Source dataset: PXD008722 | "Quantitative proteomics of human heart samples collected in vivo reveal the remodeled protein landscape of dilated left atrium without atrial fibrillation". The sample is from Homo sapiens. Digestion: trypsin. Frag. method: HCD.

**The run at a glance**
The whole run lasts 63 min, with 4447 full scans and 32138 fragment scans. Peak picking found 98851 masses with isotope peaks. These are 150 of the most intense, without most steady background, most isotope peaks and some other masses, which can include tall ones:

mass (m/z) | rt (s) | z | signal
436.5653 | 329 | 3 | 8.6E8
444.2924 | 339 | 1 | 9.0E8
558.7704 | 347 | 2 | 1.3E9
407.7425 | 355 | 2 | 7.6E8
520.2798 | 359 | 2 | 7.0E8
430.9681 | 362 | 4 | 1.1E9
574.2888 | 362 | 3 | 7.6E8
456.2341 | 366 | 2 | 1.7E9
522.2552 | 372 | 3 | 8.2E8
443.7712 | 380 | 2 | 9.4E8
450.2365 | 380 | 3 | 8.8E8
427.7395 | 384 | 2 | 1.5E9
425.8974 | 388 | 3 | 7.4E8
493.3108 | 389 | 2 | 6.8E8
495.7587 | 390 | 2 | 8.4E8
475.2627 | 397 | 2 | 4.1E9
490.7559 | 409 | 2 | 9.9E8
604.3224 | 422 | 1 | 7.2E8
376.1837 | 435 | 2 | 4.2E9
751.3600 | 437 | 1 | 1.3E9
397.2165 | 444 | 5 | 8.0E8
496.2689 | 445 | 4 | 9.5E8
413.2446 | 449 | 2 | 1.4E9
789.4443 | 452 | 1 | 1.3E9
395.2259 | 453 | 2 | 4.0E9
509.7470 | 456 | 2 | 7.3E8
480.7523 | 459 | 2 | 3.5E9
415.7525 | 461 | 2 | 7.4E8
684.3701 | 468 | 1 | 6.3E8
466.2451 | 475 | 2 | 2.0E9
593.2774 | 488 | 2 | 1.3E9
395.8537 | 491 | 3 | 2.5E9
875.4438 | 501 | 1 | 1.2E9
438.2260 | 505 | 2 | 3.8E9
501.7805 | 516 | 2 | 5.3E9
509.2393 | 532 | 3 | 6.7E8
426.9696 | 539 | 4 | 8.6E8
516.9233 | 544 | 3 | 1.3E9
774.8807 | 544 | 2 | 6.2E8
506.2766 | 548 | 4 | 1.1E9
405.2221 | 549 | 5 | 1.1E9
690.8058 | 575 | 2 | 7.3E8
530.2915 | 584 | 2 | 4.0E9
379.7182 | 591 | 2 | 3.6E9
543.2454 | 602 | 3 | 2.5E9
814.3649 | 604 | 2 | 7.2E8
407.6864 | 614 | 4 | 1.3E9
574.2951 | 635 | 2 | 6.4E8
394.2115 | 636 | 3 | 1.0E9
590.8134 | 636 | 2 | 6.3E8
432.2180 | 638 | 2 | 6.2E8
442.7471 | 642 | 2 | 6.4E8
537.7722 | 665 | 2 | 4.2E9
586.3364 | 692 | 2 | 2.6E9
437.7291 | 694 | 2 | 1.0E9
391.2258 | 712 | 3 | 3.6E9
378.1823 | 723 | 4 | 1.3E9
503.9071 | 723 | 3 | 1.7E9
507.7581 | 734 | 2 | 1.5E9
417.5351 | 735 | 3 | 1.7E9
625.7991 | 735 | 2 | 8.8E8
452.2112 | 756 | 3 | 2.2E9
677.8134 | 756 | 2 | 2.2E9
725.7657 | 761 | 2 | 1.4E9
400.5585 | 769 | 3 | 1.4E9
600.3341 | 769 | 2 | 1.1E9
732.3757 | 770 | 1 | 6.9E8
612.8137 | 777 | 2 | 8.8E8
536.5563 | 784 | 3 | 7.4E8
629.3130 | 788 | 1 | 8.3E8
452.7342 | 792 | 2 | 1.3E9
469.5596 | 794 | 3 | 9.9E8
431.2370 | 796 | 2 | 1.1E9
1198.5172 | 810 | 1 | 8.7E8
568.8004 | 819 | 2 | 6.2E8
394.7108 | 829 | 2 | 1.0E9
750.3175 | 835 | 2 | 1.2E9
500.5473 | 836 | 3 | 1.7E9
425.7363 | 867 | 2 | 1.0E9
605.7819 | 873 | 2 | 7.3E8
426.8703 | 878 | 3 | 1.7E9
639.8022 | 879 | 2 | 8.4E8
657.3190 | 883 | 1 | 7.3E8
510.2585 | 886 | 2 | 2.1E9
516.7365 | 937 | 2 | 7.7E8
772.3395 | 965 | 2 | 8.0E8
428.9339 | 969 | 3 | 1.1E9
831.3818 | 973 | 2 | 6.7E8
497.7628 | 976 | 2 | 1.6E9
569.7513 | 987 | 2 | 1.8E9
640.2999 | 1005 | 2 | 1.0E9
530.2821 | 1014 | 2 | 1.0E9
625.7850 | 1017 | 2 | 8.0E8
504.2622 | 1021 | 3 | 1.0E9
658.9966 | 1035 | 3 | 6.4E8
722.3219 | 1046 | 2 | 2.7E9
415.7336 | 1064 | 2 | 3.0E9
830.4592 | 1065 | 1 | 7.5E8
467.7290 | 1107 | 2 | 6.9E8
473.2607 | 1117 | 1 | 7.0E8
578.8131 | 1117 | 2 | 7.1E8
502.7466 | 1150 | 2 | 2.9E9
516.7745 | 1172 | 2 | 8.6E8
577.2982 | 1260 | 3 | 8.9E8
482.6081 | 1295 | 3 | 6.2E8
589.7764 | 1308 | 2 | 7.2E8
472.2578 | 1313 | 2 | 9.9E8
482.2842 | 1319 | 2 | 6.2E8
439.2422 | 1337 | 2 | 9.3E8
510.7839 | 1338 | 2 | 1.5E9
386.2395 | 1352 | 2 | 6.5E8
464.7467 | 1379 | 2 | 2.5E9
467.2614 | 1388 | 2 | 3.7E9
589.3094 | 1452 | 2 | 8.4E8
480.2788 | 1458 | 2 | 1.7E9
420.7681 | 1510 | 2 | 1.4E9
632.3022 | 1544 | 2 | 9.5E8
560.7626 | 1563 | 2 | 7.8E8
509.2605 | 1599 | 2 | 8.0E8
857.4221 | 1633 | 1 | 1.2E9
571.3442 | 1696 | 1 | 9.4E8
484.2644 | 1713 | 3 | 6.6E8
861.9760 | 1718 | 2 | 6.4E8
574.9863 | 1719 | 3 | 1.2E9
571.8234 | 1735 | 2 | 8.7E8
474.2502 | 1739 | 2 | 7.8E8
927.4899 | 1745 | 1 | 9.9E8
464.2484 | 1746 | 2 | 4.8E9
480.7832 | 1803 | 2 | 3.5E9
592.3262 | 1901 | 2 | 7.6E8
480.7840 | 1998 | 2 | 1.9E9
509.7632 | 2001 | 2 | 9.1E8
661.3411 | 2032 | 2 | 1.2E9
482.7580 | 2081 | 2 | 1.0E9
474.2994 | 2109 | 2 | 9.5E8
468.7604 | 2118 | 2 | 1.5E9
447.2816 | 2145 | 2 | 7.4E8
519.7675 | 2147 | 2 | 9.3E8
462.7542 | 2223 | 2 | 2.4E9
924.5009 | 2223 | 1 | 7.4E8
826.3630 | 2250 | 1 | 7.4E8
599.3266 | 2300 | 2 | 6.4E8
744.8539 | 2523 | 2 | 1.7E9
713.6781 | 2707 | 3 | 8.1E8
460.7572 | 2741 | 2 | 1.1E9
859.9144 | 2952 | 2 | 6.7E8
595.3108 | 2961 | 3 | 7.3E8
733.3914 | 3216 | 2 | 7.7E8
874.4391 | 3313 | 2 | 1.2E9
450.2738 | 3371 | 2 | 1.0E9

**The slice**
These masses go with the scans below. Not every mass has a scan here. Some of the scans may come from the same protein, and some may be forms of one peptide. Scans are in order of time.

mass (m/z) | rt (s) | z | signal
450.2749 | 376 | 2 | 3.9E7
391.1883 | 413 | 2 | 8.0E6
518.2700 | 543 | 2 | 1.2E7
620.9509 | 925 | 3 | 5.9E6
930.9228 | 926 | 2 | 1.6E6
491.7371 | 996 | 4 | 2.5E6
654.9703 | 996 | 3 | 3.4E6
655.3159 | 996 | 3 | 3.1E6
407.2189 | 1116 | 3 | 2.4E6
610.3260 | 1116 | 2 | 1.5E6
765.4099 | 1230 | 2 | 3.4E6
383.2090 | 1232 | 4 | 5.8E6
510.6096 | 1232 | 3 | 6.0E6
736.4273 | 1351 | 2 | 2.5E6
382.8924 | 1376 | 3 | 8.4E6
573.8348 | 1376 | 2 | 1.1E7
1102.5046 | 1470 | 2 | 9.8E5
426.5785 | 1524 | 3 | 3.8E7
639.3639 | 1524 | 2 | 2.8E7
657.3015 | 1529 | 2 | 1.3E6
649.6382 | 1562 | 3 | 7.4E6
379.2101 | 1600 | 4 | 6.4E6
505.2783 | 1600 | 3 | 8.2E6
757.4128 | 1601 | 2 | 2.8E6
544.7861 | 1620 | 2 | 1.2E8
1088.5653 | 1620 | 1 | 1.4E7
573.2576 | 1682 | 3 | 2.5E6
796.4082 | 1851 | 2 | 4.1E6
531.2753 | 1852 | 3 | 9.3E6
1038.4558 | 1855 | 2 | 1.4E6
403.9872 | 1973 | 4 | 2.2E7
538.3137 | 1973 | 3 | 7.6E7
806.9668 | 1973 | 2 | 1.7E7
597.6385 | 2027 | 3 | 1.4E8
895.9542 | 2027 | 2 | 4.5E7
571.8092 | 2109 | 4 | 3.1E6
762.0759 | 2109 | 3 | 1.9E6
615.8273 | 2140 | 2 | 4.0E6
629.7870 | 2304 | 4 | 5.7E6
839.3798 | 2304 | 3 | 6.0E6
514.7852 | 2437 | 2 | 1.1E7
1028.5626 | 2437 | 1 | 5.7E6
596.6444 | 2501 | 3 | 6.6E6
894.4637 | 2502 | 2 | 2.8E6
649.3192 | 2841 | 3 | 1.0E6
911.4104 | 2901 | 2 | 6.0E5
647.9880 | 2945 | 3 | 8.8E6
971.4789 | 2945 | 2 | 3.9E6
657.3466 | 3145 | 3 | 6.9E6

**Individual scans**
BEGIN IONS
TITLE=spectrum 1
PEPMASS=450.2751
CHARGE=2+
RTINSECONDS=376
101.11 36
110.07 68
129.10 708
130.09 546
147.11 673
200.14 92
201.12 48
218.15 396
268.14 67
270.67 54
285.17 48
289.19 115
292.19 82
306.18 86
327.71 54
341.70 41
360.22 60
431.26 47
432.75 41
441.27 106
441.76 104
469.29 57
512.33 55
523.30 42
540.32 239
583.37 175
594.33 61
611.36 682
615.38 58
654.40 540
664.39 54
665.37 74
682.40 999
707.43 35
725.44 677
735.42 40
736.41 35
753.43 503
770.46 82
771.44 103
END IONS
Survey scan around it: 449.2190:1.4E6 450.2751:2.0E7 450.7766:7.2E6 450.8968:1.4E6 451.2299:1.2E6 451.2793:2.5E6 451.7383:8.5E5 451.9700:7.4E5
Assigned peaks: y1 +K = 147.11, y2 +A = 218.15, y3 +A = 289.19, y4 +A = 360.22, y5 +A = 431.26, y7 +AL = 615.38, b2 +QR = 285.17, b4 +AL = 469.29, b5 +A = 540.32, b5(2+) = 270.67, b6 +A = 611.36, b6(2+) = 306.18, b7 +A = 682.40, b7(2+) = 341.70, b8 +A = 753.43, y1-18 = 129.10, y1-17 = 130.09, y2-18 = 200.14, y2-17 = 201.12, b2-17 = 268.14, b5-17 = 523.30, b6-17 = 594.33, b7-18 = 664.39, b7-17 = 665.37, b8-18 = 735.42, b8-17 = 736.41, a5 = 512.33, a6 = 583.37, a7 = 654.40, a8 = 725.44, precursor-18(2+) = 441.27, precursor-17(2+) = 441.76, imm K = 101.11
Sequence: QRALAAAAK (confidence 99%)

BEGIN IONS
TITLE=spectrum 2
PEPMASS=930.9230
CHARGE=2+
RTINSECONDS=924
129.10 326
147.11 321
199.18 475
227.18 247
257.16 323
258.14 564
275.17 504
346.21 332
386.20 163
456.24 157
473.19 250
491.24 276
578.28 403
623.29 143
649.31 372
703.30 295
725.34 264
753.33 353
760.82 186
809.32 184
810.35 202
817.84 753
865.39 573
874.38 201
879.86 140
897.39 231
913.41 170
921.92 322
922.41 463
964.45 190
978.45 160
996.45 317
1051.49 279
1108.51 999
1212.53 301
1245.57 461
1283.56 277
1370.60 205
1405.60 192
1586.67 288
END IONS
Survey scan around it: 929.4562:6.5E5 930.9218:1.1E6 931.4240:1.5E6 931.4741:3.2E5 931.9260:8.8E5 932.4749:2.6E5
Assigned peaks: y1 +K = 147.11, y2 +Q = 275.17, y4 +SE = 491.24, y5 +S = 578.28, y6 +A = 649.31, y8 +SE = 865.39, y9 +V = 964.45, y10 +S = 1051.49, y11 +G = 1108.51, y12 +H = 1245.57, y12(2+) = 623.29, y13 +C[+57.0215] = 1405.60, y13(2+) = 703.30, y14(2+) +D = 760.82, y15(2+) +N = 817.84, y16(2+) +I = 874.38, b2 +LI = 227.18, b4 +ND = 456.24, b6 +C[+57.0215]H = 753.33, b7 +G = 810.35, b8 +S = 897.39, b9 +V = 996.45, b11 +SE = 1212.53, b12 +A = 1283.56, b13 +S = 1370.60, b15 +SE = 1586.67, y1-18 = 129.10, y2-18 = 257.16, y2-17 = 258.14, y3-18 = 386.20, y15-17(2+) = 809.32, b9-18 = 978.45, a2 = 199.18, a6 = 725.34, precursor-18(2+) = 921.92, precursor-17(2+) = 922.41
Sequence: LINDC[+57.0215]HGSVSEASSEQK (confidence 99%)

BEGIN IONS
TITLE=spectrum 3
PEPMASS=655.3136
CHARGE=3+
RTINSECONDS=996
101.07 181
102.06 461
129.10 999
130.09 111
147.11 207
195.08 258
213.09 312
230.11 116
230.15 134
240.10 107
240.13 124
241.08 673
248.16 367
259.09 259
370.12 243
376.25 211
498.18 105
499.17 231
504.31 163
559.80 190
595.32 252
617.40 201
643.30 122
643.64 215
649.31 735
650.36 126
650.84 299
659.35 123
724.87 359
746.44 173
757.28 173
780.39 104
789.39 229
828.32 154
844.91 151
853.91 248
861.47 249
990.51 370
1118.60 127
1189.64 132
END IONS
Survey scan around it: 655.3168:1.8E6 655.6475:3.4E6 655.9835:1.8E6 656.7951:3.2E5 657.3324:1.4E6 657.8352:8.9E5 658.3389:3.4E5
Assigned peaks: y1 +K = 147.11, y2 +T = 248.16, y3 +K = 376.25, y4 +Q = 504.31, y5 +L = 617.40, y6 +E = 746.44, y7 +D = 861.47, y8 +E = 990.51, y9 +K = 1118.60, y9(2+) = 559.80, y10 +A = 1189.64, y10(2+) = 595.32, y11(2+) +Q = 659.35, y12(2+) +M = 724.87, y13(2+) +E = 789.39, y14(2+) +E = 853.91, y1-18 = 129.10, y1-17 = 130.09, y2-18 = 230.15, y11-17(2+) = 650.84, y13-18(2+) = 780.39, y14-18(2+) = 844.91, b2-18 = 240.10, b2-17 = 241.08, b3-17 = 370.12, b4-18 = 498.18, b4-17 = 499.17, b6-18 = 757.28, b7-18 = 828.32, a1 = 101.07, a2 = 230.11, precursor-18(3+) = 649.31, int. EE = 259.09, imm E = 102.06
Sequence: QEEEMQAKEDELQKTK (confidence 99%)

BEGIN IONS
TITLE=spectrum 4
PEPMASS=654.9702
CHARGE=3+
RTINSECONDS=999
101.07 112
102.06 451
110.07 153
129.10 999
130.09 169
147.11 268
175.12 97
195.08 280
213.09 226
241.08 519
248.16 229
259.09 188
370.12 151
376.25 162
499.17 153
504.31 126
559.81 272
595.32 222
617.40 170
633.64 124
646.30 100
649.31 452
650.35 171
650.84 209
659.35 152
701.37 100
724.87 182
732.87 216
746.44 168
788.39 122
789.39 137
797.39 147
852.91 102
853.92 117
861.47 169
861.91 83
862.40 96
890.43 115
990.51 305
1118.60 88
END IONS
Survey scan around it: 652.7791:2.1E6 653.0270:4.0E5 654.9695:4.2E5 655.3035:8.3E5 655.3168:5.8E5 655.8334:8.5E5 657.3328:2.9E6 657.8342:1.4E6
Relative to scan 3, the neutral mass is about 1.03 Da lighter. Recurring here: scan 3's y5, y6, y7, y8, y9, y9(2+), y10(2+) and y11(2+).
Assigned peaks: y1 +K = 147.11, y2 +T = 248.16, y3 +K = 376.25, y4 +Q = 504.31, y5 +L = 617.40, y6 +E = 746.44, y7 +D = 861.47, y8 +E = 990.51, y9 +K = 1118.60, y9(2+) = 559.81, y10(2+) +A = 595.32, y11(2+) +Q = 659.35, y12(2+) +M[+15.9949] = 732.87, y13(2+) +E = 797.39, y14(2+) +E = 861.91, b2 +[-17.0265]-QE = 241.08, b3 +E = 370.12, b4 +E = 499.17, y1-18 = 129.10, y1-17 = 130.09, y11-18(2+) = 650.35, y11-17(2+) = 650.84, y13-18(2+) = 788.39, y14-18(2+) = 852.91, a2 = 213.09, precursor-64(3+) = 633.64, int. EE = 259.09, imm Q = 101.07, imm E = 102.06
Sequence: [-17.0265]-QEEEM[+15.9949]QAKEDELQKTK (confidence 99%)

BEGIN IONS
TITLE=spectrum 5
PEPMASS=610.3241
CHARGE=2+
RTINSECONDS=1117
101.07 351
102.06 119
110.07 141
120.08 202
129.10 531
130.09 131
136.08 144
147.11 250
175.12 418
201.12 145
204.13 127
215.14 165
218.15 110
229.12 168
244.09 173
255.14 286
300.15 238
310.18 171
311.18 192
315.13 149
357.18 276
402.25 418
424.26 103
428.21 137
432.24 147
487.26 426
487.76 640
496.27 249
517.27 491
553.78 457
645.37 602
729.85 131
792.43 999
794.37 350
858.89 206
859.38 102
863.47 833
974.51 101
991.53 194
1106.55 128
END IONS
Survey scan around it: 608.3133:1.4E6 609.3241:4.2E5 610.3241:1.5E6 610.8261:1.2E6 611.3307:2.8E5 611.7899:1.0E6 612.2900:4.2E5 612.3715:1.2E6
Assigned peaks: y1 +R = 175.12, y3 +VQ = 402.25, y4 +D = 517.27, y5 +K = 645.37, y6 +F = 792.43, y7 +A = 863.47, y7(2+) = 432.24, y8 +Q = 991.53, y8(2+) = 496.27, y9 +D = 1106.55, y9(2+) = 553.78, b2 +LD = 229.12, b3 +Q = 357.18, b4 +A = 428.21, y8-17 = 974.51, y8-18(2+) = 487.26, y8-17(2+) = 487.76, a2 = 201.12, int. DQ = 244.09, int. DQA = 315.13, imm Q = 101.07, imm F = 120.08
Sequence: LDQAFKDVQR (confidence 99%)

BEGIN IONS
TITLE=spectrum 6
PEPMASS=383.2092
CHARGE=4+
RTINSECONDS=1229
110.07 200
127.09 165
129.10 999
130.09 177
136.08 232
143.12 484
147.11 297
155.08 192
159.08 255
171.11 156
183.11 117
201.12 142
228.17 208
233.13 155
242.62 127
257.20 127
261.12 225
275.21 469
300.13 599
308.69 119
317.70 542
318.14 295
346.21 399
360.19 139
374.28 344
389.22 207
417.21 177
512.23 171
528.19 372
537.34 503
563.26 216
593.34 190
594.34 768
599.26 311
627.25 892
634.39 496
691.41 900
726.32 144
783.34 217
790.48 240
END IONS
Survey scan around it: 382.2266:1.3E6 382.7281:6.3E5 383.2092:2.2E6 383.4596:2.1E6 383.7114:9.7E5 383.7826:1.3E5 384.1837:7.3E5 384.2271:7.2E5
Assigned peaks: y1 +K = 147.11, y2 +K = 275.21, y3 +V = 374.28, y4 +Y = 537.34, y5 +P = 634.39, y5(2+) = 317.70, y6 +G = 691.41, y6(2+) = 346.21, y7 +V = 790.48, y1-18 = 129.10, y1-17 = 130.09, y2-18 = 257.20, a2 = 201.12, int. GPY = 318.14, int. PYV = 360.19, int. VGPY = 417.21, imm H = 110.07, imm Y = 136.08
Sequence: IDAM[+15.9949]HGVVGPYVKK (confidence 99%)

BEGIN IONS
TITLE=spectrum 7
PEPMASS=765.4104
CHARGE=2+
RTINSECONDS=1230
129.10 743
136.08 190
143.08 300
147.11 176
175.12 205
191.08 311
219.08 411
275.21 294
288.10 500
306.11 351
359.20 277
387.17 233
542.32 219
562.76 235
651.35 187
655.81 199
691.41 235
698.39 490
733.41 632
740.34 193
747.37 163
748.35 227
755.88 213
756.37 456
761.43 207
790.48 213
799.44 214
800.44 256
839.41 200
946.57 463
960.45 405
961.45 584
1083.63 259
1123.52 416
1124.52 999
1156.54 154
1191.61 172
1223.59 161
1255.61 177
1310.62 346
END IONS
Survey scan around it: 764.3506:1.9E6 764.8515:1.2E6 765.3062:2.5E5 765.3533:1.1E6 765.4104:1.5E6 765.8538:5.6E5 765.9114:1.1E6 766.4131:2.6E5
Same neutral mass as scan 6, at another charge and at about the same time. Shared peaks include scan 6's y1, y2, y6 and y7.
Assigned peaks: y1 +K = 147.11, y2 +K = 275.21, y6 = 691.41, y7 +V = 790.48, y9 +GV = 946.57, y10 +H = 1083.63, y10(2+) = 542.32, y12(2+) +AM[+15.9949] = 651.35, b7 = 740.34, b8 +V = 839.41, b11 +GPY = 1156.54, b12 +V = 1255.61, y1-18 = 129.10, b12-64 = 1191.61, precursor-64(2+) = 733.41, imm Y = 136.08
Sequence: IDAM[+15.9949]HGVVGPYVKK (confidence 99%)

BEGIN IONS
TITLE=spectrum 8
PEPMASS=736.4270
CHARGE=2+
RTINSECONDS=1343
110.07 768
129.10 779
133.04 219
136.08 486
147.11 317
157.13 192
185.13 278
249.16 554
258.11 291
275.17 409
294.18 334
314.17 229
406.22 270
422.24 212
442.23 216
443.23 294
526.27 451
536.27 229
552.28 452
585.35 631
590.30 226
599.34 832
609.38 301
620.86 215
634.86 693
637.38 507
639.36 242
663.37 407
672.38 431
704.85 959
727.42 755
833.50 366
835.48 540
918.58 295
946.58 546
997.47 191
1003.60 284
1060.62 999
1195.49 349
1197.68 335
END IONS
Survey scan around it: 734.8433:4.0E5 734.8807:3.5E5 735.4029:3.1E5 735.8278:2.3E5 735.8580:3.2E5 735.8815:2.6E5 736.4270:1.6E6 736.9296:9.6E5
Assigned peaks: y1 +K = 147.11, y3 +AG = 275.17, y6 +GGH = 526.27, y7 +I = 639.36, y9 +PV = 835.48, b6 = 637.38, b8 +PV = 833.50, b9 +I = 946.58, b10 +G = 1003.60, b11 +G = 1060.62, b12 +H = 1197.68, b12(2+) = 599.34, b13(2+) +A = 634.86, b14(2+) +G = 663.37, y1-18 = 129.10, a6 = 609.38, a9 = 918.58, precursor-18(2+) = 727.42, imm H = 110.07
Sequence: PARVNVPVIGGHAGK (confidence 99%)

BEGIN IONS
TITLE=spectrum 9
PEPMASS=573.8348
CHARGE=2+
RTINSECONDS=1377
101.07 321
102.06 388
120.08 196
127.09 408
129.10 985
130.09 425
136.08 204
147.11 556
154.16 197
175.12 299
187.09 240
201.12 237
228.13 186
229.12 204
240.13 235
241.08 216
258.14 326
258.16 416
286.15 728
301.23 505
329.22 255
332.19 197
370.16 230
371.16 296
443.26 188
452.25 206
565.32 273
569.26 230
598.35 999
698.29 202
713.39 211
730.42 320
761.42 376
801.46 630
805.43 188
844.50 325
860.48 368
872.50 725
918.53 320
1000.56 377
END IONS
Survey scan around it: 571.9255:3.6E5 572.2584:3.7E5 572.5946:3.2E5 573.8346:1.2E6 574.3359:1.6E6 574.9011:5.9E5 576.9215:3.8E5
Assigned peaks: y1 +K = 147.11, b6 = 730.42, b7 +A = 801.46, b8 +A = 872.50, b9 +Q = 1000.56, y1-18 = 129.10, y1-17 = 130.09, y2-17 = 258.14, b6-17 = 713.39, a1 = 102.06, a8 = 844.50, precursor-17(2+) = 565.32, imm Q = 101.07, imm F = 120.08
Sequence: ERAIFLAAQK (confidence 99%)

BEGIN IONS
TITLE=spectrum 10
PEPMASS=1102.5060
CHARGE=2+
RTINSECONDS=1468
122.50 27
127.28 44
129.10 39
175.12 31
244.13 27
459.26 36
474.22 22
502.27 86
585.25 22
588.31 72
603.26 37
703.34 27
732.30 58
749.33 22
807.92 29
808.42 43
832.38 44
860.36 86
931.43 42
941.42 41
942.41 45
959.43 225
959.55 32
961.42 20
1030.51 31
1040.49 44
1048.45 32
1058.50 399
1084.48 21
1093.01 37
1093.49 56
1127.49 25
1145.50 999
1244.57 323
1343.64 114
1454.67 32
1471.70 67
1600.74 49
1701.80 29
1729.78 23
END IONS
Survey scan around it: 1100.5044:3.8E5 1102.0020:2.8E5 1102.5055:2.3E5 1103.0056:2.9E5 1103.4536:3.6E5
Assigned peaks: y1 +R = 175.12, y4 +ANV = 459.26, y5 +E = 588.31, y6 +D = 703.34, y7 +E = 832.38, y8 +E = 961.42, y9 +S = 1048.45, y10 +P = 1145.50, y11 +V = 1244.57, y12 +V = 1343.64, y13 +Q = 1471.70, y14 +E = 1600.74, y15 +E = 1729.78, b2 +KD = 244.13, b4 +TE = 474.22, b5 +E = 603.26, b6 +E = 732.30, b7 +Q = 860.36, b8 +V = 959.43, b9 +V = 1058.50, y10-18 = 1127.49, y13-17 = 1454.67, b5-18 = 585.25, b8-18 = 941.42, b8-17 = 942.41, b9-18 = 1040.49, a8 = 931.43, a9 = 1030.51, precursor-17(2+) = 1093.49
Sequence: KDTEEEQVVPSEEDEANVR picked at isotope +1 (confidence 99%)

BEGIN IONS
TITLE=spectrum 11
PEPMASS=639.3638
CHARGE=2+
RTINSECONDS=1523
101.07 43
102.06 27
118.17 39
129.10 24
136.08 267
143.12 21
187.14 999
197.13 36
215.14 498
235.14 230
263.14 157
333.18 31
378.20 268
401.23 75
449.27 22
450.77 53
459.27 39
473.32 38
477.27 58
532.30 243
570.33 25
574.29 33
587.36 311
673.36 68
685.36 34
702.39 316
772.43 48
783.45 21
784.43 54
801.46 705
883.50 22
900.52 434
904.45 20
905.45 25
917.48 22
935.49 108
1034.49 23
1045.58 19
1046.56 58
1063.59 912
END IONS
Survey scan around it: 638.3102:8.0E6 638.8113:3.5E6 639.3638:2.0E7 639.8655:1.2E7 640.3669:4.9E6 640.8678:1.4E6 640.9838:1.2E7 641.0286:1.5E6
Assigned peaks: y4 = 473.32, y5 +N = 587.36, y6 +D = 702.39, y7 +V = 801.46, y7(2+) = 401.23, y8 +V = 900.52, y8(2+) = 450.77, y9 +Y = 1063.59, y9(2+) = 532.30, b2 +TI = 215.14, b3 +Y = 378.20, b4 +V = 477.27, y1-18 = 129.10, y5-17 = 570.33, y6-17 = 685.36, y7-18 = 783.45, y7-17 = 784.43, y8-17 = 883.50, y9-18 = 1045.58, y9-17 = 1046.56, b2-18 = 197.13, a2 = 187.14, a4 = 449.27, int. YV-28 = 235.14, int. YV = 263.14, imm Y = 136.08
Sequence: TIYVVDNGLRK (confidence 99%)

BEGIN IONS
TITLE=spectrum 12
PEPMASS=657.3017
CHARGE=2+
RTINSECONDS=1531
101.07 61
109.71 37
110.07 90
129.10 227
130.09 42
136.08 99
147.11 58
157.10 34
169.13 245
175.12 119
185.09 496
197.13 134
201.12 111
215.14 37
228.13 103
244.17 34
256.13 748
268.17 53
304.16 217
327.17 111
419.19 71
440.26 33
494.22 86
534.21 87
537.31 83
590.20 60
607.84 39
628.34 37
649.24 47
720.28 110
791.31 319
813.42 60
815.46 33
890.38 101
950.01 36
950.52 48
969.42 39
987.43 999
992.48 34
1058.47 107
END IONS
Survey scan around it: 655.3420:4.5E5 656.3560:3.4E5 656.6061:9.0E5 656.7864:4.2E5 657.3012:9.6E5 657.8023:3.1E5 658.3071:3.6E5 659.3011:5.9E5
Assigned peaks: y1 +R = 175.12, y2 +E = 304.16, y3 +D = 419.19, y4 +D = 534.21, y5 +D = 649.24, y6 +A = 720.28, y7 +A = 791.31, y8 +V = 890.38, y9 +P = 987.43, y9(2+) = 494.22, y10 +A = 1058.47, b2 +[+42.0106]-AA = 185.09, b3 +A = 256.13, b4 +A = 327.17, y9-18 = 969.42, a2 = 157.10, a3 = 228.13, int. PV-28 = 169.13, int. PV = 197.13, int. APV = 268.17
Sequence: [+42.0106]-AAAAPVAADDDER (confidence 99%)

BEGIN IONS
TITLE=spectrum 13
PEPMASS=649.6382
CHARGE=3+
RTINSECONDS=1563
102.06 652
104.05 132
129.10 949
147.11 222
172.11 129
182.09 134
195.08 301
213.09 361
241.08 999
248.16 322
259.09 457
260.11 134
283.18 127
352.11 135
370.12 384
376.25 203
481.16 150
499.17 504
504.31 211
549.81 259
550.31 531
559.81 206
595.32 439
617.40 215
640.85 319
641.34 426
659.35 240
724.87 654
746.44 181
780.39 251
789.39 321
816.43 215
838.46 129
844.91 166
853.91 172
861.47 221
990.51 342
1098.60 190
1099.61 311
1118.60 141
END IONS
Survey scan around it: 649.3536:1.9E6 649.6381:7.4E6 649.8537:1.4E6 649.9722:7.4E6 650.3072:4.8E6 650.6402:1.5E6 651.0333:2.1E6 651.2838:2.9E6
Compared with scan 4, this peptide measures about 16.00 Da lighter. Recurring here: that scan's y5, y6, y7, y8, y9, y9(2+), y10(2+) and y11(2+). Moved by the same mass, divided by the ion's charge: scan 4's y12(2+) to 724.87, y13(2+) to 789.39, y14(2+) to 853.91.
Assigned peaks: y1 +K = 147.11, y2 +T = 248.16, y3 +K = 376.25, y4 +Q = 504.31, y5 +L = 617.40, y6 +E = 746.44, y7 +D = 861.47, y8 +E = 990.51, y9 +K = 1118.60, y9(2+) = 559.81, y10(2+) +A = 595.32, y11(2+) +Q = 659.35, y12(2+) +M = 724.87, y13(2+) +E = 789.39, y14(2+) +E = 853.91, b2 +[-17.0265]-QE = 241.08, b3 +E = 370.12, b4 +E = 499.17, y1-18 = 129.10, y13-18(2+) = 780.39, y14-18(2+) = 844.91, b3-18 = 352.11, b4-18 = 481.16, a2 = 213.09, int. EE = 259.09, int. MQ = 260.11, imm E = 102.06, imm M = 104.05
Sequence: [-17.0265]-QEEEMQAKEDELQKTK (confidence 99%)

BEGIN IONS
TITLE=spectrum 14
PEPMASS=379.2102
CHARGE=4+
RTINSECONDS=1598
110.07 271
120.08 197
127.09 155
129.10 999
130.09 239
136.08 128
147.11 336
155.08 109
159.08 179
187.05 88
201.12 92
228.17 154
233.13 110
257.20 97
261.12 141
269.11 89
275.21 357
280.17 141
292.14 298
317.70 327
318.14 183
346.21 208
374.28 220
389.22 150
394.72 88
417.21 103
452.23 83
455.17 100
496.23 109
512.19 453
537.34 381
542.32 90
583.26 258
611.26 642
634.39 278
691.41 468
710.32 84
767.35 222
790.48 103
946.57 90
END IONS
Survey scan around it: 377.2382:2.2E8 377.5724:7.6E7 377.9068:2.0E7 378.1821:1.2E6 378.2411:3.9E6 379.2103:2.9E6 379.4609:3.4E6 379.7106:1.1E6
Relative to scan 7, the neutral mass is about 15.99 Da lighter. The peaks in common include that scan's y1, y2, y6, y7, y9 and y10(2+).
Assigned peaks: y1 +K = 147.11, y2 +K = 275.21, y3 +V = 374.28, y4 +Y = 537.34, y5 +P = 634.39, y5(2+) = 317.70, y6 +G = 691.41, y6(2+) = 346.21, y7 +V = 790.48, y9 +GV = 946.57, y10(2+) +H = 542.32, y1-18 = 129.10, y1-17 = 130.09, y2-18 = 257.20, a2 = 201.12, int. GP-28 = 127.09, int. GP = 155.08, int. VK = 228.17, int. PY-28 = 233.13, int. PY = 261.12, int. MH = 269.11, int. GPY = 318.14, int. VGPY = 417.21, int. DAMH = 455.17, imm H = 110.07, imm Y = 136.08
Sequence: IDAMHGVVGPYVKK (confidence 99%)

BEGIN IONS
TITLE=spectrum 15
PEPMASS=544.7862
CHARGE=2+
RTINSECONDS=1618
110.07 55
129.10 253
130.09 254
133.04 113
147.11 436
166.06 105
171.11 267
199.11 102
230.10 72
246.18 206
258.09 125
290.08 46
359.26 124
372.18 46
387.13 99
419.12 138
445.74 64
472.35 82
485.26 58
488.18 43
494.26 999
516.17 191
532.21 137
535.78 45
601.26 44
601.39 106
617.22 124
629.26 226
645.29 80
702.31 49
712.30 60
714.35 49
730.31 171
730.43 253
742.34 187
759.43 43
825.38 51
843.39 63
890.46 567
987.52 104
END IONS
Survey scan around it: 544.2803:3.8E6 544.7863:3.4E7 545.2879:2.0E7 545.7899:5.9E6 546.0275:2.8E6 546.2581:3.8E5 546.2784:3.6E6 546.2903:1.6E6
Assigned peaks: y1 +K = 147.11, y2 +V = 246.18, y3 +L = 359.26, y4 +I = 472.35, y5 +E = 601.39, y6 +E = 730.43, y7 +C[+57.0215] = 890.46, y7(2+) = 445.74, y8 +P = 987.52, y8(2+) = 494.26, b2 +TP = 199.11, b4 +C[+57.0215]E = 488.18, b5 +E = 617.22, b6 +I = 730.31, b7 +L = 843.39, y1-18 = 129.10, y1-17 = 130.09, y8-18(2+) = 485.26, b6-18 = 712.30, b7-18 = 825.38, a2 = 171.11, a6 = 702.31, precursor-18(2+) = 535.78, int. PC[+57.0215]-28 = 230.10, int. PC[+57.0215] = 258.09, int. C[+57.0215]E = 290.08, int. EEI = 372.18, int. PC[+57.0215]E = 387.13, int. C[+57.0215]EE = 419.12, int. PC[+57.0215]EE = 516.17, int. C[+57.0215]EEI = 532.21, int. PC[+57.0215]EEI = 629.26, int. PC[+57.0215]EEIL = 742.34, imm C(cam) = 133.04
Sequence: TPC[+57.0215]EEILVK (confidence 99%)

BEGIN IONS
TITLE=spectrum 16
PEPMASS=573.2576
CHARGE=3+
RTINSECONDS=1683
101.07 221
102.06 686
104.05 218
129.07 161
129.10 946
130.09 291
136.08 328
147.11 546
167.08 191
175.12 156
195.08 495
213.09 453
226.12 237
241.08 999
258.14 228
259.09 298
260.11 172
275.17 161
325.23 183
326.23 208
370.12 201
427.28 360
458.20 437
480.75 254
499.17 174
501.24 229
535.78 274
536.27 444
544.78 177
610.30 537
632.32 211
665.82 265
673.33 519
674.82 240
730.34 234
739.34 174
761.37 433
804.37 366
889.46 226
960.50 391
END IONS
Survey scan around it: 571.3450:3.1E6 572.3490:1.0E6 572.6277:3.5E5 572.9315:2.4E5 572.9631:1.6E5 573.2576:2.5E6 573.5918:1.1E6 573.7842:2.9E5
Against scan 13, this peptide measures about 229.14 Da lighter. Recurring here: that scan's b2, b3, b4 and y1. Moved by the same mass, divided by the ion's charge: scan 13's y4 to 275.17 (y2 here), y7 to 632.32 (y5 here), y8 to 761.37 (y6 here), y9 to 889.46 (y7 here), y10(2+) to 480.75 (y8(2+) here).
Assigned peaks: y1 +K = 147.11, y2 +Q = 275.17, y5 +DEL = 632.32, y6 +E = 761.37, y7 +K = 889.46, y8 +A = 960.50, y8(2+) = 480.75, y9(2+) +Q = 544.78, y10(2+) +M = 610.30, y11(2+) +E = 674.82, y12(2+) +E = 739.34, b2 +[-17.0265]-QE = 241.08, b3 +E = 370.12, b4 +E = 499.17, y1-18 = 129.10, y1-17 = 130.09, y2-17 = 258.14, y9-18(2+) = 535.78, y9-17(2+) = 536.27, y11-18(2+) = 665.82, y12-18(2+) = 730.34, a2 = 213.09, int. EE = 259.09, int. MQ = 260.11, imm Q = 101.07, imm E = 102.06, imm M = 104.05
Sequence: [-17.0265]-QEEEMQAKEDELQK (confidence 99%)

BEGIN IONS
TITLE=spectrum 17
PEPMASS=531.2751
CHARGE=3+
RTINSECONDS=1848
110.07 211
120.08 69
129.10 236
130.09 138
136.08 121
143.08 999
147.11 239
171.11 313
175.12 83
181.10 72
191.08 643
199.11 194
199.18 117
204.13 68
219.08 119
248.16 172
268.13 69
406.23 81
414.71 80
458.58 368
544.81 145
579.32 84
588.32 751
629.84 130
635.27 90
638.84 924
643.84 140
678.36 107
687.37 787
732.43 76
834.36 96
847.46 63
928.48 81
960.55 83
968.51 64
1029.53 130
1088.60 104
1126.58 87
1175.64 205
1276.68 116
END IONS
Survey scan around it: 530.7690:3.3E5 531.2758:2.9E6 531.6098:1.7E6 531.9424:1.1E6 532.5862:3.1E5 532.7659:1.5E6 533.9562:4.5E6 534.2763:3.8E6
Assigned peaks: y1 +K = 147.11, y2 +T = 248.16, y4 +SA = 406.23, y7 +RVA = 732.43, y8 +D = 847.46, y9 +L = 960.55, y11 +GA = 1088.60, y11(2+) = 544.81, y12 +S = 1175.64, y12(2+) = 588.32, y13 +T = 1276.68, y13(2+) = 638.84, y14(2+) +P = 687.37, y14(3+) = 458.58, b2 +SM = 219.08, y1-18 = 129.10, y1-17 = 130.09, y12-18(2+) = 579.32, y13-18(2+) = 629.84, y14-18(2+) = 678.36, a2 = 191.08, int. VA = 171.11, int. PT-18 = 181.10, int. PT = 199.11
Sequence: SMPTSGALDRVASATK (confidence 99%)

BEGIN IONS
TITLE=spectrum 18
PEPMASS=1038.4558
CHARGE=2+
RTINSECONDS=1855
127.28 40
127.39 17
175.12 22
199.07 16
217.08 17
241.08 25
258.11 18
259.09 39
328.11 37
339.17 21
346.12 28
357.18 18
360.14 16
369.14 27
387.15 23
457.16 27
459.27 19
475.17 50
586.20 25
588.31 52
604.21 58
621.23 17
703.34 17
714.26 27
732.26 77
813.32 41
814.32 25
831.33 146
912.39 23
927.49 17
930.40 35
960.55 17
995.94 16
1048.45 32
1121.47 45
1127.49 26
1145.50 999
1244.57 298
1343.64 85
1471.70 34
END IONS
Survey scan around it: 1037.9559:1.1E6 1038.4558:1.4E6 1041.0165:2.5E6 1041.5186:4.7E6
Assigned peaks: y1 +R = 175.12, y4 +ANV = 459.27, y5 +E = 588.31, y6 +D = 703.34, y9 +SEE = 1048.45, y10 +P = 1145.50, y11 +V = 1244.57, y12 +V = 1343.64, y13 +Q = 1471.70, b2 +DT = 217.08, b3 +E = 346.12, b4 +E = 475.17, b5 +E = 604.21, b6 +Q = 732.26, b7 +V = 831.33, b8 +V = 930.40, y10-18 = 1127.49, b2-18 = 199.07, b3-18 = 328.11, b4-18 = 457.16, b5-18 = 586.20, b6-18 = 714.26, b7-18 = 813.32, b7-17 = 814.32, b8-18 = 912.39, int. EE-18 = 241.08, int. EQ = 258.11, int. EE = 259.09, int. EQV-18 = 339.17, int. EQV = 357.18, int. TEE = 360.14, int. EEQ-18 = 369.14, int. EEQ = 387.15
Sequence: DTEEEQVVPSEEDEANVR picked at isotope +1 (confidence 99%)

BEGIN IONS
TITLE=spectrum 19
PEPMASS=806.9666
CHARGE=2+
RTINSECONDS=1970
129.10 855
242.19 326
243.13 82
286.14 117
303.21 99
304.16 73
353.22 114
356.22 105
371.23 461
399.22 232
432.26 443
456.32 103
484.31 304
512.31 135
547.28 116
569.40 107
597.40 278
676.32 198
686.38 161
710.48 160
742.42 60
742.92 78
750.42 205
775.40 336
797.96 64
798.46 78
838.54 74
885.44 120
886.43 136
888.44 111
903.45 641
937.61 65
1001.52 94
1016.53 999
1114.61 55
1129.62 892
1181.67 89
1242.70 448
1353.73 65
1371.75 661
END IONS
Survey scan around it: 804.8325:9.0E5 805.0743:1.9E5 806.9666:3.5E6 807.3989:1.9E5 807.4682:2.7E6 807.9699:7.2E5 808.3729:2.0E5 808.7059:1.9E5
Assigned peaks: y2 +RK = 303.21, y3 +E = 432.26, y4 +D = 547.28, y5 +E = 676.32, y6 +V = 775.40, y7 +Q = 903.45, y8 +L = 1016.53, y9 +L = 1129.62, y10 +I = 1242.70, y11 +E = 1371.75, y11(2+) = 686.38, y12(2+) +K = 750.42, b2 +LK = 242.19, b3 +E = 371.23, b4 +I = 484.31, b5 +L = 597.40, b6 +L = 710.48, b7 +Q = 838.54, b8 +V = 937.61, b10 +ED = 1181.67, y1-18 = 129.10, y7-18 = 885.44, y7-17 = 886.43, y11-18 = 1353.73, b3-18 = 353.22, a4 = 456.32, a5 = 569.40, precursor-18(2+) = 797.96, precursor-17(2+) = 798.46, int. EI = 243.13, int. EIL = 356.22
Sequence: LKEILLQVEDERK (confidence 99%)

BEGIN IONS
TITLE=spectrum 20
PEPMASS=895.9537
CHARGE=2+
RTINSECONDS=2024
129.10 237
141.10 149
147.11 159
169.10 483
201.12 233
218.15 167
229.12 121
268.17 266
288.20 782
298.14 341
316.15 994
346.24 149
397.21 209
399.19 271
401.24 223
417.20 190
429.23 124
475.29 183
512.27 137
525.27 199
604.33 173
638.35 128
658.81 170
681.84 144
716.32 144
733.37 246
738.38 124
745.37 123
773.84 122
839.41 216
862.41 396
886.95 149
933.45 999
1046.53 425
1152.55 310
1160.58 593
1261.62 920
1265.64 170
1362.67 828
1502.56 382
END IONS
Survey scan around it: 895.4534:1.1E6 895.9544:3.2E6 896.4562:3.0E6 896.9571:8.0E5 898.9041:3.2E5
Assigned peaks: y1 +K = 147.11, y2 +A = 218.15, y3 +K = 346.24, y4 +E = 475.29, y5 +E = 604.33, y6 +E = 733.37, y7 +E = 862.41, y8 +A = 933.45, y9 +L = 1046.53, y10 +N = 1160.58, y11 +T = 1261.62, y12 +T = 1362.67, y12(2+) = 681.84, y13(2+) +L = 738.38, y15(2+) +SD = 839.41, b2 +IS = 201.12, b3 +D = 316.15, b4 +L = 429.23, b7 +TTN = 745.37, y1-18 = 129.10, b3-18 = 298.14, b5-18 = 512.27, a4 = 401.24, precursor-18(2+) = 886.95, int. DL = 229.12, int. SDLT = 417.20
Sequence: ISDLTTNLAEEEEKAK (confidence 99%)

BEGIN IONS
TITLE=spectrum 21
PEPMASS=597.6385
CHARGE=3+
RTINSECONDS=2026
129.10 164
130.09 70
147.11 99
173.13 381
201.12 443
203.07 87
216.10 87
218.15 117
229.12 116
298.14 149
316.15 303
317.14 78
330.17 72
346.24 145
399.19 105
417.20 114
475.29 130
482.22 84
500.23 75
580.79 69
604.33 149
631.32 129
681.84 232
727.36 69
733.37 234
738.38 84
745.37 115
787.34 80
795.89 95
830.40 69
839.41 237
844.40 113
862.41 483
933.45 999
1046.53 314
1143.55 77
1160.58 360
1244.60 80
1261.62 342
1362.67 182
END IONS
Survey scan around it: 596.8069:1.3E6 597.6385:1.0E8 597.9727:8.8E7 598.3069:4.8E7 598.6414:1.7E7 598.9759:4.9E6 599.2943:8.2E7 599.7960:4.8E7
The same neutral mass as scan 20, in a different charge state and at about the same time. The peaks in common include scan 20's y8, y9, y10, y11, y12, y12(2+), y13(2+) and y15(2+).
Assigned peaks: y1 +K = 147.11, y2 +A = 218.15, y3 +K = 346.24, y4 +E = 475.29, y5 +E = 604.33, y6 +E = 733.37, y7 +E = 862.41, y8 +A = 933.45, y9 +L = 1046.53, y10 +N = 1160.58, y10(2+) = 580.79, y11 +T = 1261.62, y11(2+) = 631.32, y12 +T = 1362.67, y12(2+) = 681.84, y13(2+) +L = 738.38, y14(2+) +D = 795.89, y15(2+) +S = 839.41, b2 +IS = 201.12, b3 +D = 316.15, b7 = 745.37, y1-18 = 129.10, y1-17 = 130.09, y7-18 = 844.40, y10-17 = 1143.55, y11-17 = 1244.60, y15-18(2+) = 830.40, b3-18 = 298.14, b7-18 = 727.36, a2 = 173.13, int. SD = 203.07, int. TN = 216.10, int. DL = 229.12, int. TTN = 317.14, int. DLT = 330.17, int. SDLT = 417.20
Sequence: ISDLTTNLAEEEEKAK (confidence 99%)

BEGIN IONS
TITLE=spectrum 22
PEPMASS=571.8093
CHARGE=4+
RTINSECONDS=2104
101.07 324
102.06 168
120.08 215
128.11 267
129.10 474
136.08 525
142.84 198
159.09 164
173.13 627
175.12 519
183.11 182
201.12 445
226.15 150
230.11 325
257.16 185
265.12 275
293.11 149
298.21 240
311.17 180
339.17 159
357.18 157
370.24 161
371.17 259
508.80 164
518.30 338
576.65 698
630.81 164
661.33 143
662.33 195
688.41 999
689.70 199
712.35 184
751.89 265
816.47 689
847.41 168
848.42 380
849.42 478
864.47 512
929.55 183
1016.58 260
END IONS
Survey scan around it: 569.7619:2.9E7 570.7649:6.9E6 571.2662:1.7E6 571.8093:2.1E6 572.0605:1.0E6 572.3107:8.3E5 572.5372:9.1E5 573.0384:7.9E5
Assigned peaks: y4 = 518.30, y6 +GI = 688.41, y7 +Q = 816.47, y8 +L = 929.55, y9 +S = 1016.58, y9(2+) = 508.80, y13(2+) = 751.89, y15(2+) +PK = 864.47, y15(3+) = 576.65, b2 +VT = 201.12, y1-18 = 129.10, b2-18 = 183.11, b3-18 = 311.17, a2 = 173.13, int. PK = 226.15, int. TQ = 230.11, int. QLD = 357.18, int. PKEEEV = 712.35, imm Q = 101.07, imm E = 102.06
Sequence: VTQLDPKEEEVSLQGINTRK (confidence 90%)

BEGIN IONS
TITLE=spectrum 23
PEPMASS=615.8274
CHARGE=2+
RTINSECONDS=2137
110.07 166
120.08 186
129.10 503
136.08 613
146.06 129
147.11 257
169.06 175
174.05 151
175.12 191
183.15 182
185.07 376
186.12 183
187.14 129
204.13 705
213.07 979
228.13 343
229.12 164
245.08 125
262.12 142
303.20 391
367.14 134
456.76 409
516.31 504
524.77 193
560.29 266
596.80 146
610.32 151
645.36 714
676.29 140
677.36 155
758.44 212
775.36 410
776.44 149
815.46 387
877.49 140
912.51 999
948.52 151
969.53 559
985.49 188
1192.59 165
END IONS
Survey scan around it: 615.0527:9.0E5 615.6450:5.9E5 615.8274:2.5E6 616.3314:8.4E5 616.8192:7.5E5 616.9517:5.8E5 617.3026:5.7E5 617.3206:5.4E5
Assigned peaks: y1 +K = 147.11, y2 +G = 204.13, y3 +V = 303.20, y6 +GGV = 516.31, y7 +E = 645.36, y8 +L = 758.44, y9 +G = 815.46, y10 +P = 912.51, y10(2+) = 456.76, y11 +G = 969.53, b2 +AW[+3.9949] = 262.12, y1-18 = 129.10, y2-18 = 186.12
Sequence: AW[+3.9949]GPGLEGGVVGK (confidence 90%)

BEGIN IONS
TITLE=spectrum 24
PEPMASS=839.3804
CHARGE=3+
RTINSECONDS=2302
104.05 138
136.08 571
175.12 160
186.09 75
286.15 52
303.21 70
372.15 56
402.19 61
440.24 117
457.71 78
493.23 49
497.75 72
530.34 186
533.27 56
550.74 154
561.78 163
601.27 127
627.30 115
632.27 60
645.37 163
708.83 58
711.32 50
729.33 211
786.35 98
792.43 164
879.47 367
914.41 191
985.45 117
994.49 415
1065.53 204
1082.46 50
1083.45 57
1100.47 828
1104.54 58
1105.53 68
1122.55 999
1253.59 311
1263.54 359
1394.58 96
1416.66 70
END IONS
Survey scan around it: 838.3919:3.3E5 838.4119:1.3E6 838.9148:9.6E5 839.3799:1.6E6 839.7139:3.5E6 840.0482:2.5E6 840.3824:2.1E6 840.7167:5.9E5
Assigned peaks: y1 +R = 175.12, y2 +K = 303.21, y4 +NI = 530.34, y5 +D = 645.37, y6 +F = 792.43, y7 +S = 879.47, y7(2+) = 440.24, y8 +D = 994.49, y8(2+) = 497.75, y9 +A = 1065.53, y9(2+) = 533.27, y10 +G = 1122.55, y10(2+) = 561.78, y11 +M = 1253.59, y11(2+) = 627.30, y12 +Y = 1416.66, y12(2+) = 708.83, b2 +ER = 286.15, b4 +WE = 601.27, b5 +Q = 729.33, b6 +G = 786.35, b7 +Q = 914.41, b7(2+) = 457.71, b8 +A = 985.45, b8(2+) = 493.23, b9 +D = 1100.47, b9(2+) = 550.74, b10 +Y = 1263.54, b10(2+) = 632.27, b11 +M = 1394.58, y10-18 = 1104.54, y10-17 = 1105.53, b5-18 = 711.32, b9-18 = 1082.46, b9-17 = 1083.45, int. QG = 186.09, int. GQAD = 372.15, imm M = 104.05, imm Y = 136.08
Sequence: ERWEQGQADYMGADSFDNIKR (confidence 99%)

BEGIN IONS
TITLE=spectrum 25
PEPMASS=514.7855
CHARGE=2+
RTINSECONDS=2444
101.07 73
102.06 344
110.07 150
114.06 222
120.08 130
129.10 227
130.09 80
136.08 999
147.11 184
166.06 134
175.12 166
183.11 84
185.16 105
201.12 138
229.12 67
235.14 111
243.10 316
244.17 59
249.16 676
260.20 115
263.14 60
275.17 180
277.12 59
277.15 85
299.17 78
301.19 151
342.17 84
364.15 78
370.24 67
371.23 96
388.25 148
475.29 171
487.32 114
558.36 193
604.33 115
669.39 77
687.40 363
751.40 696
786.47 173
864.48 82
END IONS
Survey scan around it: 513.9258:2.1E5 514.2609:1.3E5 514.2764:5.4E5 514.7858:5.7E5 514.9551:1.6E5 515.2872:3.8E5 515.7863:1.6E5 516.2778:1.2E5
Assigned peaks: y1 +K = 147.11, y2 +L = 260.20, y3 +Q = 388.25, y4 +V = 487.32, y4(2+) = 244.17, y5 +A = 558.36, y6 +E = 687.40, y7 +V = 786.47, b1 +[+42.0106]-A = 114.06, b2 +E = 243.10, b3 +V = 342.17, y1-18 = 129.10, y1-17 = 130.09, y3-18 = 370.24, y3-17 = 371.23, y6-18 = 669.39, int. AVQ = 299.17, imm Q = 101.07, imm E = 102.06
Sequence: [+42.0106]-AEVEAVQLK (confidence 99%)
Further peaks fit a co-eluting peptide: YIFESIGAK/2 at m/z 514.28, with y3 = 275.17, b2 = 277.15, y5 = 475.29, y6 = 604.33, y7 = 751.40, y8 = 864.48

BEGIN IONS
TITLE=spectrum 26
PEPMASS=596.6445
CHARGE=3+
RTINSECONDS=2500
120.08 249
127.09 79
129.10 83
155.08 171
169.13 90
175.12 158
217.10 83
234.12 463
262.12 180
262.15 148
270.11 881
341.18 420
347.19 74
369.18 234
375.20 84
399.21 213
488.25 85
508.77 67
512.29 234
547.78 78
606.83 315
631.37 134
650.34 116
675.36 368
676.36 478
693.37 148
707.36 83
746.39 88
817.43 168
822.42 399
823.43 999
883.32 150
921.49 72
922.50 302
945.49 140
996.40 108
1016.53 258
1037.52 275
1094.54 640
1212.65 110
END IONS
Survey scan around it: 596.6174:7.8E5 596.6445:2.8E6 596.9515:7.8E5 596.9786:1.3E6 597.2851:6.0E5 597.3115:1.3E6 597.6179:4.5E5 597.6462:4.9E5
Assigned peaks: y1 +R = 175.12, y5 = 631.37, y6 +D = 746.39, y7 +A = 817.43, y8 +Q = 945.49, y9 +A = 1016.53, y9(2+) = 508.77, y11 +PV = 1212.65, y11(2+) = 606.83, y12(2+) +S = 650.34, y13(2+) +N = 707.36, b2 +NF = 262.12, b3 +I = 375.20, a2 = 234.12, imm F = 120.08
Sequence: NFINSPVAQADWAAKR (confidence 99%)

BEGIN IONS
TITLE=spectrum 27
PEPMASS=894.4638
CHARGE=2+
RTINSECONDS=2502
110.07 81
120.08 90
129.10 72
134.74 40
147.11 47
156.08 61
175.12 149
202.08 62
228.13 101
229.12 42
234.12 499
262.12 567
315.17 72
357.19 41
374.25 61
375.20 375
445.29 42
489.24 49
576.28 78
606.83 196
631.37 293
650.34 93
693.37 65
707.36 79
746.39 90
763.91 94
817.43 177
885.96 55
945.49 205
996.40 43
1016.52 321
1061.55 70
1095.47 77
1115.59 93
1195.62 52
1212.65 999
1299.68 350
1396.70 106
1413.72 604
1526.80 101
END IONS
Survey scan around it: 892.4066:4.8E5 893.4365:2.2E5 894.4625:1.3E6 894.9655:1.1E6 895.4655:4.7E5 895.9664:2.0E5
Same neutral mass as scan 26, at another charge and at about the same time. Recurring here: that scan's y6, y7, y8, y9, y11, y11(2+), y12(2+) and y13(2+).
Assigned peaks: y1 +R = 175.12, y3 +AK = 374.25, y4 +A = 445.29, y5 +W = 631.37, y6 +D = 746.39, y7 +A = 817.43, y8 +Q = 945.49, y9 +A = 1016.52, y10 +V = 1115.59, y11 +P = 1212.65, y11(2+) = 606.83, y12 +S = 1299.68, y12(2+) = 650.34, y13 +N = 1413.72, y13(2+) = 707.36, y14 +I = 1526.80, y14(2+) = 763.91, b2 +NF = 262.12, b3 +I = 375.20, b4 +N = 489.24, b5 +S = 576.28, y11-17 = 1195.62, y13-17 = 1396.70, b3-18 = 357.19, a2 = 234.12, precursor-17(2+) = 885.96, int. NS = 202.08, int. IN = 228.13, int. INS = 315.17, imm F = 120.08
Sequence: NFINSPVAQADWAAKR (confidence 99%)

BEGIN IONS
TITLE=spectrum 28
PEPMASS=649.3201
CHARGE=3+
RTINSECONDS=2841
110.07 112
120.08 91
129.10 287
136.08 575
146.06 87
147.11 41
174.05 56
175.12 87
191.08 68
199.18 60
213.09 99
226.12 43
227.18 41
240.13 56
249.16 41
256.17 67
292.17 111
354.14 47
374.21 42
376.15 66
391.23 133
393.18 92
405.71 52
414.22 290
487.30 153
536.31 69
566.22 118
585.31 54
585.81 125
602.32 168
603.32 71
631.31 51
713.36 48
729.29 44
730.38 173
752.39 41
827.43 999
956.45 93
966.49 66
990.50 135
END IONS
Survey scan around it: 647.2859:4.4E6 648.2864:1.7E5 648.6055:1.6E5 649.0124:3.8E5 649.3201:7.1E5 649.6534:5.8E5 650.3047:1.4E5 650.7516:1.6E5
Assigned peaks: y1 +R = 175.12, y3 +QA = 374.21, y4 +L = 487.30, y5 +D = 602.32, y6 +Q = 730.38, y7 +P = 827.43, y7(2+) = 414.22, y8 +Y = 990.50, b2 +YK = 292.17, b3 +V = 391.23, b5 +PD = 603.32, b7 +YW[+3.9949] = 956.45, y6-17 = 713.36, y7-17(2+) = 405.71, int. PD = 213.09, int. PQ = 226.12, int. YW[+3.9949] = 354.14, int. PDY = 376.15, int. PDYW[+3.9949] = 566.22, int. PDYW[+3.9949]Y = 729.29, imm Y = 136.08
Sequence: YKVPDYW[+3.9949]YPQDLQAR (confidence 85%)

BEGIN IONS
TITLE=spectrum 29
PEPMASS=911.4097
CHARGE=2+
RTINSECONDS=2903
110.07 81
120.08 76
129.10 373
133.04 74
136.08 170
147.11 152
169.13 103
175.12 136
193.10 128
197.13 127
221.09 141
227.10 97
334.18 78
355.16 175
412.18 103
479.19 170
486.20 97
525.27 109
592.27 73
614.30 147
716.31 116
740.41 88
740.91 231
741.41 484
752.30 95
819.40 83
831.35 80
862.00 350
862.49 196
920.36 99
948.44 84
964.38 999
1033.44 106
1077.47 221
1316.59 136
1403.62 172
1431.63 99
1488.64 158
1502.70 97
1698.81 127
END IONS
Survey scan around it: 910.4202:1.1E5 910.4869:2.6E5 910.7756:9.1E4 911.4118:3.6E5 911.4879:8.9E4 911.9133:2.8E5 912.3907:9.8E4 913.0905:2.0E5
Assigned peaks: y4 = 479.19, y5 +L = 592.27, y6 +C[+57.0215] = 752.30, y8 +PD = 964.38, y9 +L = 1077.47, y12 +PEQ = 1431.63, y12(2+) = 716.31, y13 +G = 1488.64, b2 +GY = 221.09, b3 +L = 334.18, a2 = 193.10, int. PEQ = 355.16, int. GPEQ = 412.18, int. LPDC[+57.0215] = 486.20, int. PDC[+57.0215]LK = 614.30, imm C(cam) = 133.04, imm Y = 136.08
Sequence: GYLGPEQLPDC[+57.0215]LKGC[+57.0215]D (confidence 99%)

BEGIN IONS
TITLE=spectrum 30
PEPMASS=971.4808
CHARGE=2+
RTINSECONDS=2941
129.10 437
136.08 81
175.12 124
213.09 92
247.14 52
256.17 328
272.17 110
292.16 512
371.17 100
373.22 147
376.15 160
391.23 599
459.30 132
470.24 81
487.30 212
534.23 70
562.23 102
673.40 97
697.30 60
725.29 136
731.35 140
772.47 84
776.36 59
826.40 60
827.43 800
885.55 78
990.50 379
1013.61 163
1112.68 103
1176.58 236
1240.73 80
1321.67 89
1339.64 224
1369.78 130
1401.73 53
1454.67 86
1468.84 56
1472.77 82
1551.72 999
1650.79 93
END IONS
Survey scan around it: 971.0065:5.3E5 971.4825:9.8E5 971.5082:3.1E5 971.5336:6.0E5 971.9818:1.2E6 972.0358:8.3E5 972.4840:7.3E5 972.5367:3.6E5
Compared with scan 28, this peptide measures about 3.99 Da lighter. The peaks in common include that scan's b2, b3, y1, y4, y7 and y8.
Assigned peaks: y1 +R = 175.12, y4 +LQA = 487.30, y7 +PQD = 827.43, y8 +Y = 990.50, y9 +W = 1176.58, y10 +Y = 1339.64, y11 +D = 1454.67, y12 +P = 1551.72, y12(2+) = 776.36, y13 +V = 1650.79, b2 +YK = 292.16, b3 +V = 391.23, b3-18 = 373.22, int. PD = 213.09, int. PDY = 376.15, int. PDYW = 562.23, int. PDYWY = 725.29, imm Y = 136.08
Sequence: YKVPDYWYPQDLQAR (confidence 99%)

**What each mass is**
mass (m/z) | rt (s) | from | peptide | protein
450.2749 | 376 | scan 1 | QRALAAAAK | MYH11
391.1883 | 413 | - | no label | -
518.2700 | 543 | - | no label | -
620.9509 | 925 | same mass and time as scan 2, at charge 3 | LINDC[+57.0215]HGSVSEASSEQK | LRBA
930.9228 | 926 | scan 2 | LINDC[+57.0215]HGSVSEASSEQK | LRBA
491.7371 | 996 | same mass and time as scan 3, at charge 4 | QEEEMQAKEDELQKTK | MYH11
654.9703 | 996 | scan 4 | [-17.0265]-QEEEM[+15.9949]QAKEDELQKTK | MYH11
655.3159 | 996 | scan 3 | QEEEMQAKEDELQKTK | MYH11
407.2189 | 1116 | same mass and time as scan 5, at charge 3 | LDQAFKDVQR | UNC45B
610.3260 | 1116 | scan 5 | LDQAFKDVQR | UNC45B
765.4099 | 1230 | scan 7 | IDAM[+15.9949]HGVVGPYVKK | PGM1
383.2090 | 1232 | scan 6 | IDAM[+15.9949]HGVVGPYVKK | PGM1
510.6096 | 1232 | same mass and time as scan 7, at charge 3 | IDAM[+15.9949]HGVVGPYVKK | PGM1
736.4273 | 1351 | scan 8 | PARVNVPVIGGHAGK | MDH2
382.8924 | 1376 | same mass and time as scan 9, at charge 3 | ERAIFLAAQK | MRPL11
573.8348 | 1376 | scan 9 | ERAIFLAAQK | MRPL11
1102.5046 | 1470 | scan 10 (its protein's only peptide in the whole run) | KDTEEEQVVPSEEDEANVR picked at isotope +1 | STYXL2 (rests on one peptide)
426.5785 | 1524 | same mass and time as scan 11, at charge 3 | TIYVVDNGLRK | UNC45B
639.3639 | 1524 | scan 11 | TIYVVDNGLRK | UNC45B
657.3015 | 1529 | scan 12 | [+42.0106]-AAAAPVAADDDER | RABEP2
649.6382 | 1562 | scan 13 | [-17.0265]-QEEEMQAKEDELQKTK | MYH11
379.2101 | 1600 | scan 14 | IDAMHGVVGPYVKK | PGM1
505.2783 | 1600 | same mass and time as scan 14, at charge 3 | IDAMHGVVGPYVKK | PGM1
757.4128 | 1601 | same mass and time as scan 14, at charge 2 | IDAMHGVVGPYVKK | PGM1
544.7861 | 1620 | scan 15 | TPC[+57.0215]EEILVK | FLNA
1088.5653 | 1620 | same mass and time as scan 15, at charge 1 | TPC[+57.0215]EEILVK | FLNA
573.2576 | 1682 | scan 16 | [-17.0265]-QEEEMQAKEDELQK | MYH11
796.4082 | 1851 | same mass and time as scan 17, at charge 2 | SMPTSGALDRVASATK | PGM1
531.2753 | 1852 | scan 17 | SMPTSGALDRVASATK | PGM1
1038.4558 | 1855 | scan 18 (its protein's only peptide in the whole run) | DTEEEQVVPSEEDEANVR picked at isotope +1 | STYXL2 (rests on one peptide)
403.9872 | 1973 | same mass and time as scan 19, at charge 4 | LKEILLQVEDERK | MYH11
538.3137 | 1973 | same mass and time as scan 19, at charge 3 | LKEILLQVEDERK | MYH11
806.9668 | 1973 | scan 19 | LKEILLQVEDERK | MYH11
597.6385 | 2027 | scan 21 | ISDLTTNLAEEEEKAK | MYH11
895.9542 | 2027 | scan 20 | ISDLTTNLAEEEEKAK | MYH11
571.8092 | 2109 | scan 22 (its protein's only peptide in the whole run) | VTQLDPKEEEVSLQGINTRK | WASF2 (rests on one peptide)
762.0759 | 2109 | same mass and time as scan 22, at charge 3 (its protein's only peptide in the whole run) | VTQLDPKEEEVSLQGINTRK | WASF2 (rests on one peptide)
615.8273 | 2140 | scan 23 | AW[+3.9949]GPGLEGGVVGK | FLNA
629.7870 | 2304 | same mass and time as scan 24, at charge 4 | ERWEQGQADYMGADSFDNIKR | GYG1 (or a close relative)
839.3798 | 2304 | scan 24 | ERWEQGQADYMGADSFDNIKR | GYG1 (or a close relative)
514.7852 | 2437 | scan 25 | [+42.0106]-AEVEAVQLK | UNC45B
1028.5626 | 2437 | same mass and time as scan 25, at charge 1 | [+42.0106]-AEVEAVQLK | UNC45B
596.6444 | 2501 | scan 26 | NFINSPVAQADWAAKR | MYH11
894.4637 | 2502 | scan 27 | NFINSPVAQADWAAKR | MYH11
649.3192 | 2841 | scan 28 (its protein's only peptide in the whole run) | YKVPDYW[+3.9949]YPQDLQAR | GSTT1 (rests on one peptide)
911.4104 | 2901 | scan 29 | GYLGPEQLPDC[+57.0215]LKGC[+57.0215]D | MDH2
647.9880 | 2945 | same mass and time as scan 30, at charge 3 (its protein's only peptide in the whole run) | YKVPDYWYPQDLQAR | GSTT1 (rests on one peptide)
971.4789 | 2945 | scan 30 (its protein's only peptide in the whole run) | YKVPDYWYPQDLQAR | GSTT1 (rests on one peptide)
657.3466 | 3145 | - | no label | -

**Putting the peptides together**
- Scans 1, 3, 4, 13, 16, 19, 20, 21, 26 and 27: 6 peptides of Myosin-11 (MYH11, P35749). These scans cover residues 19-34, 850-865, 1008-1023, 1611-1619 and 1851-1863 of its 1972 residues.
- Scans 5, 11 and 25: 3 peptides of Protein unc-45 homolog B (UNC45B, Q8IWX7). These scans cover residues 2-10, 93-102 and 320-330 of its 931 residues.
- Scans 6, 7, 14 and 17: 2 peptides of Phosphoglucomutase-1 (PGM1, P36871). These scans cover residues 222-235 and 334-349 of its 562 residues.
- Scans 8 and 29: 2 peptides of Malate dehydrogenase, mitochondrial (MDH2, P40926). These scans cover residues 79-94 and 189-203 of its 338 residues.
- Scans 10 and 18: 2 peptides of Serine/threonine/tyrosine-interacting-like protein 2 (STYXL2, Q5VZP5). These scans cover residues 5-23 of its 1158 residues.
- Scans 15 and 23: 2 peptides of Filamin-A (FLNA, P21333). These scans cover residues 581-593 and 2599-2607 of its 2647 residues.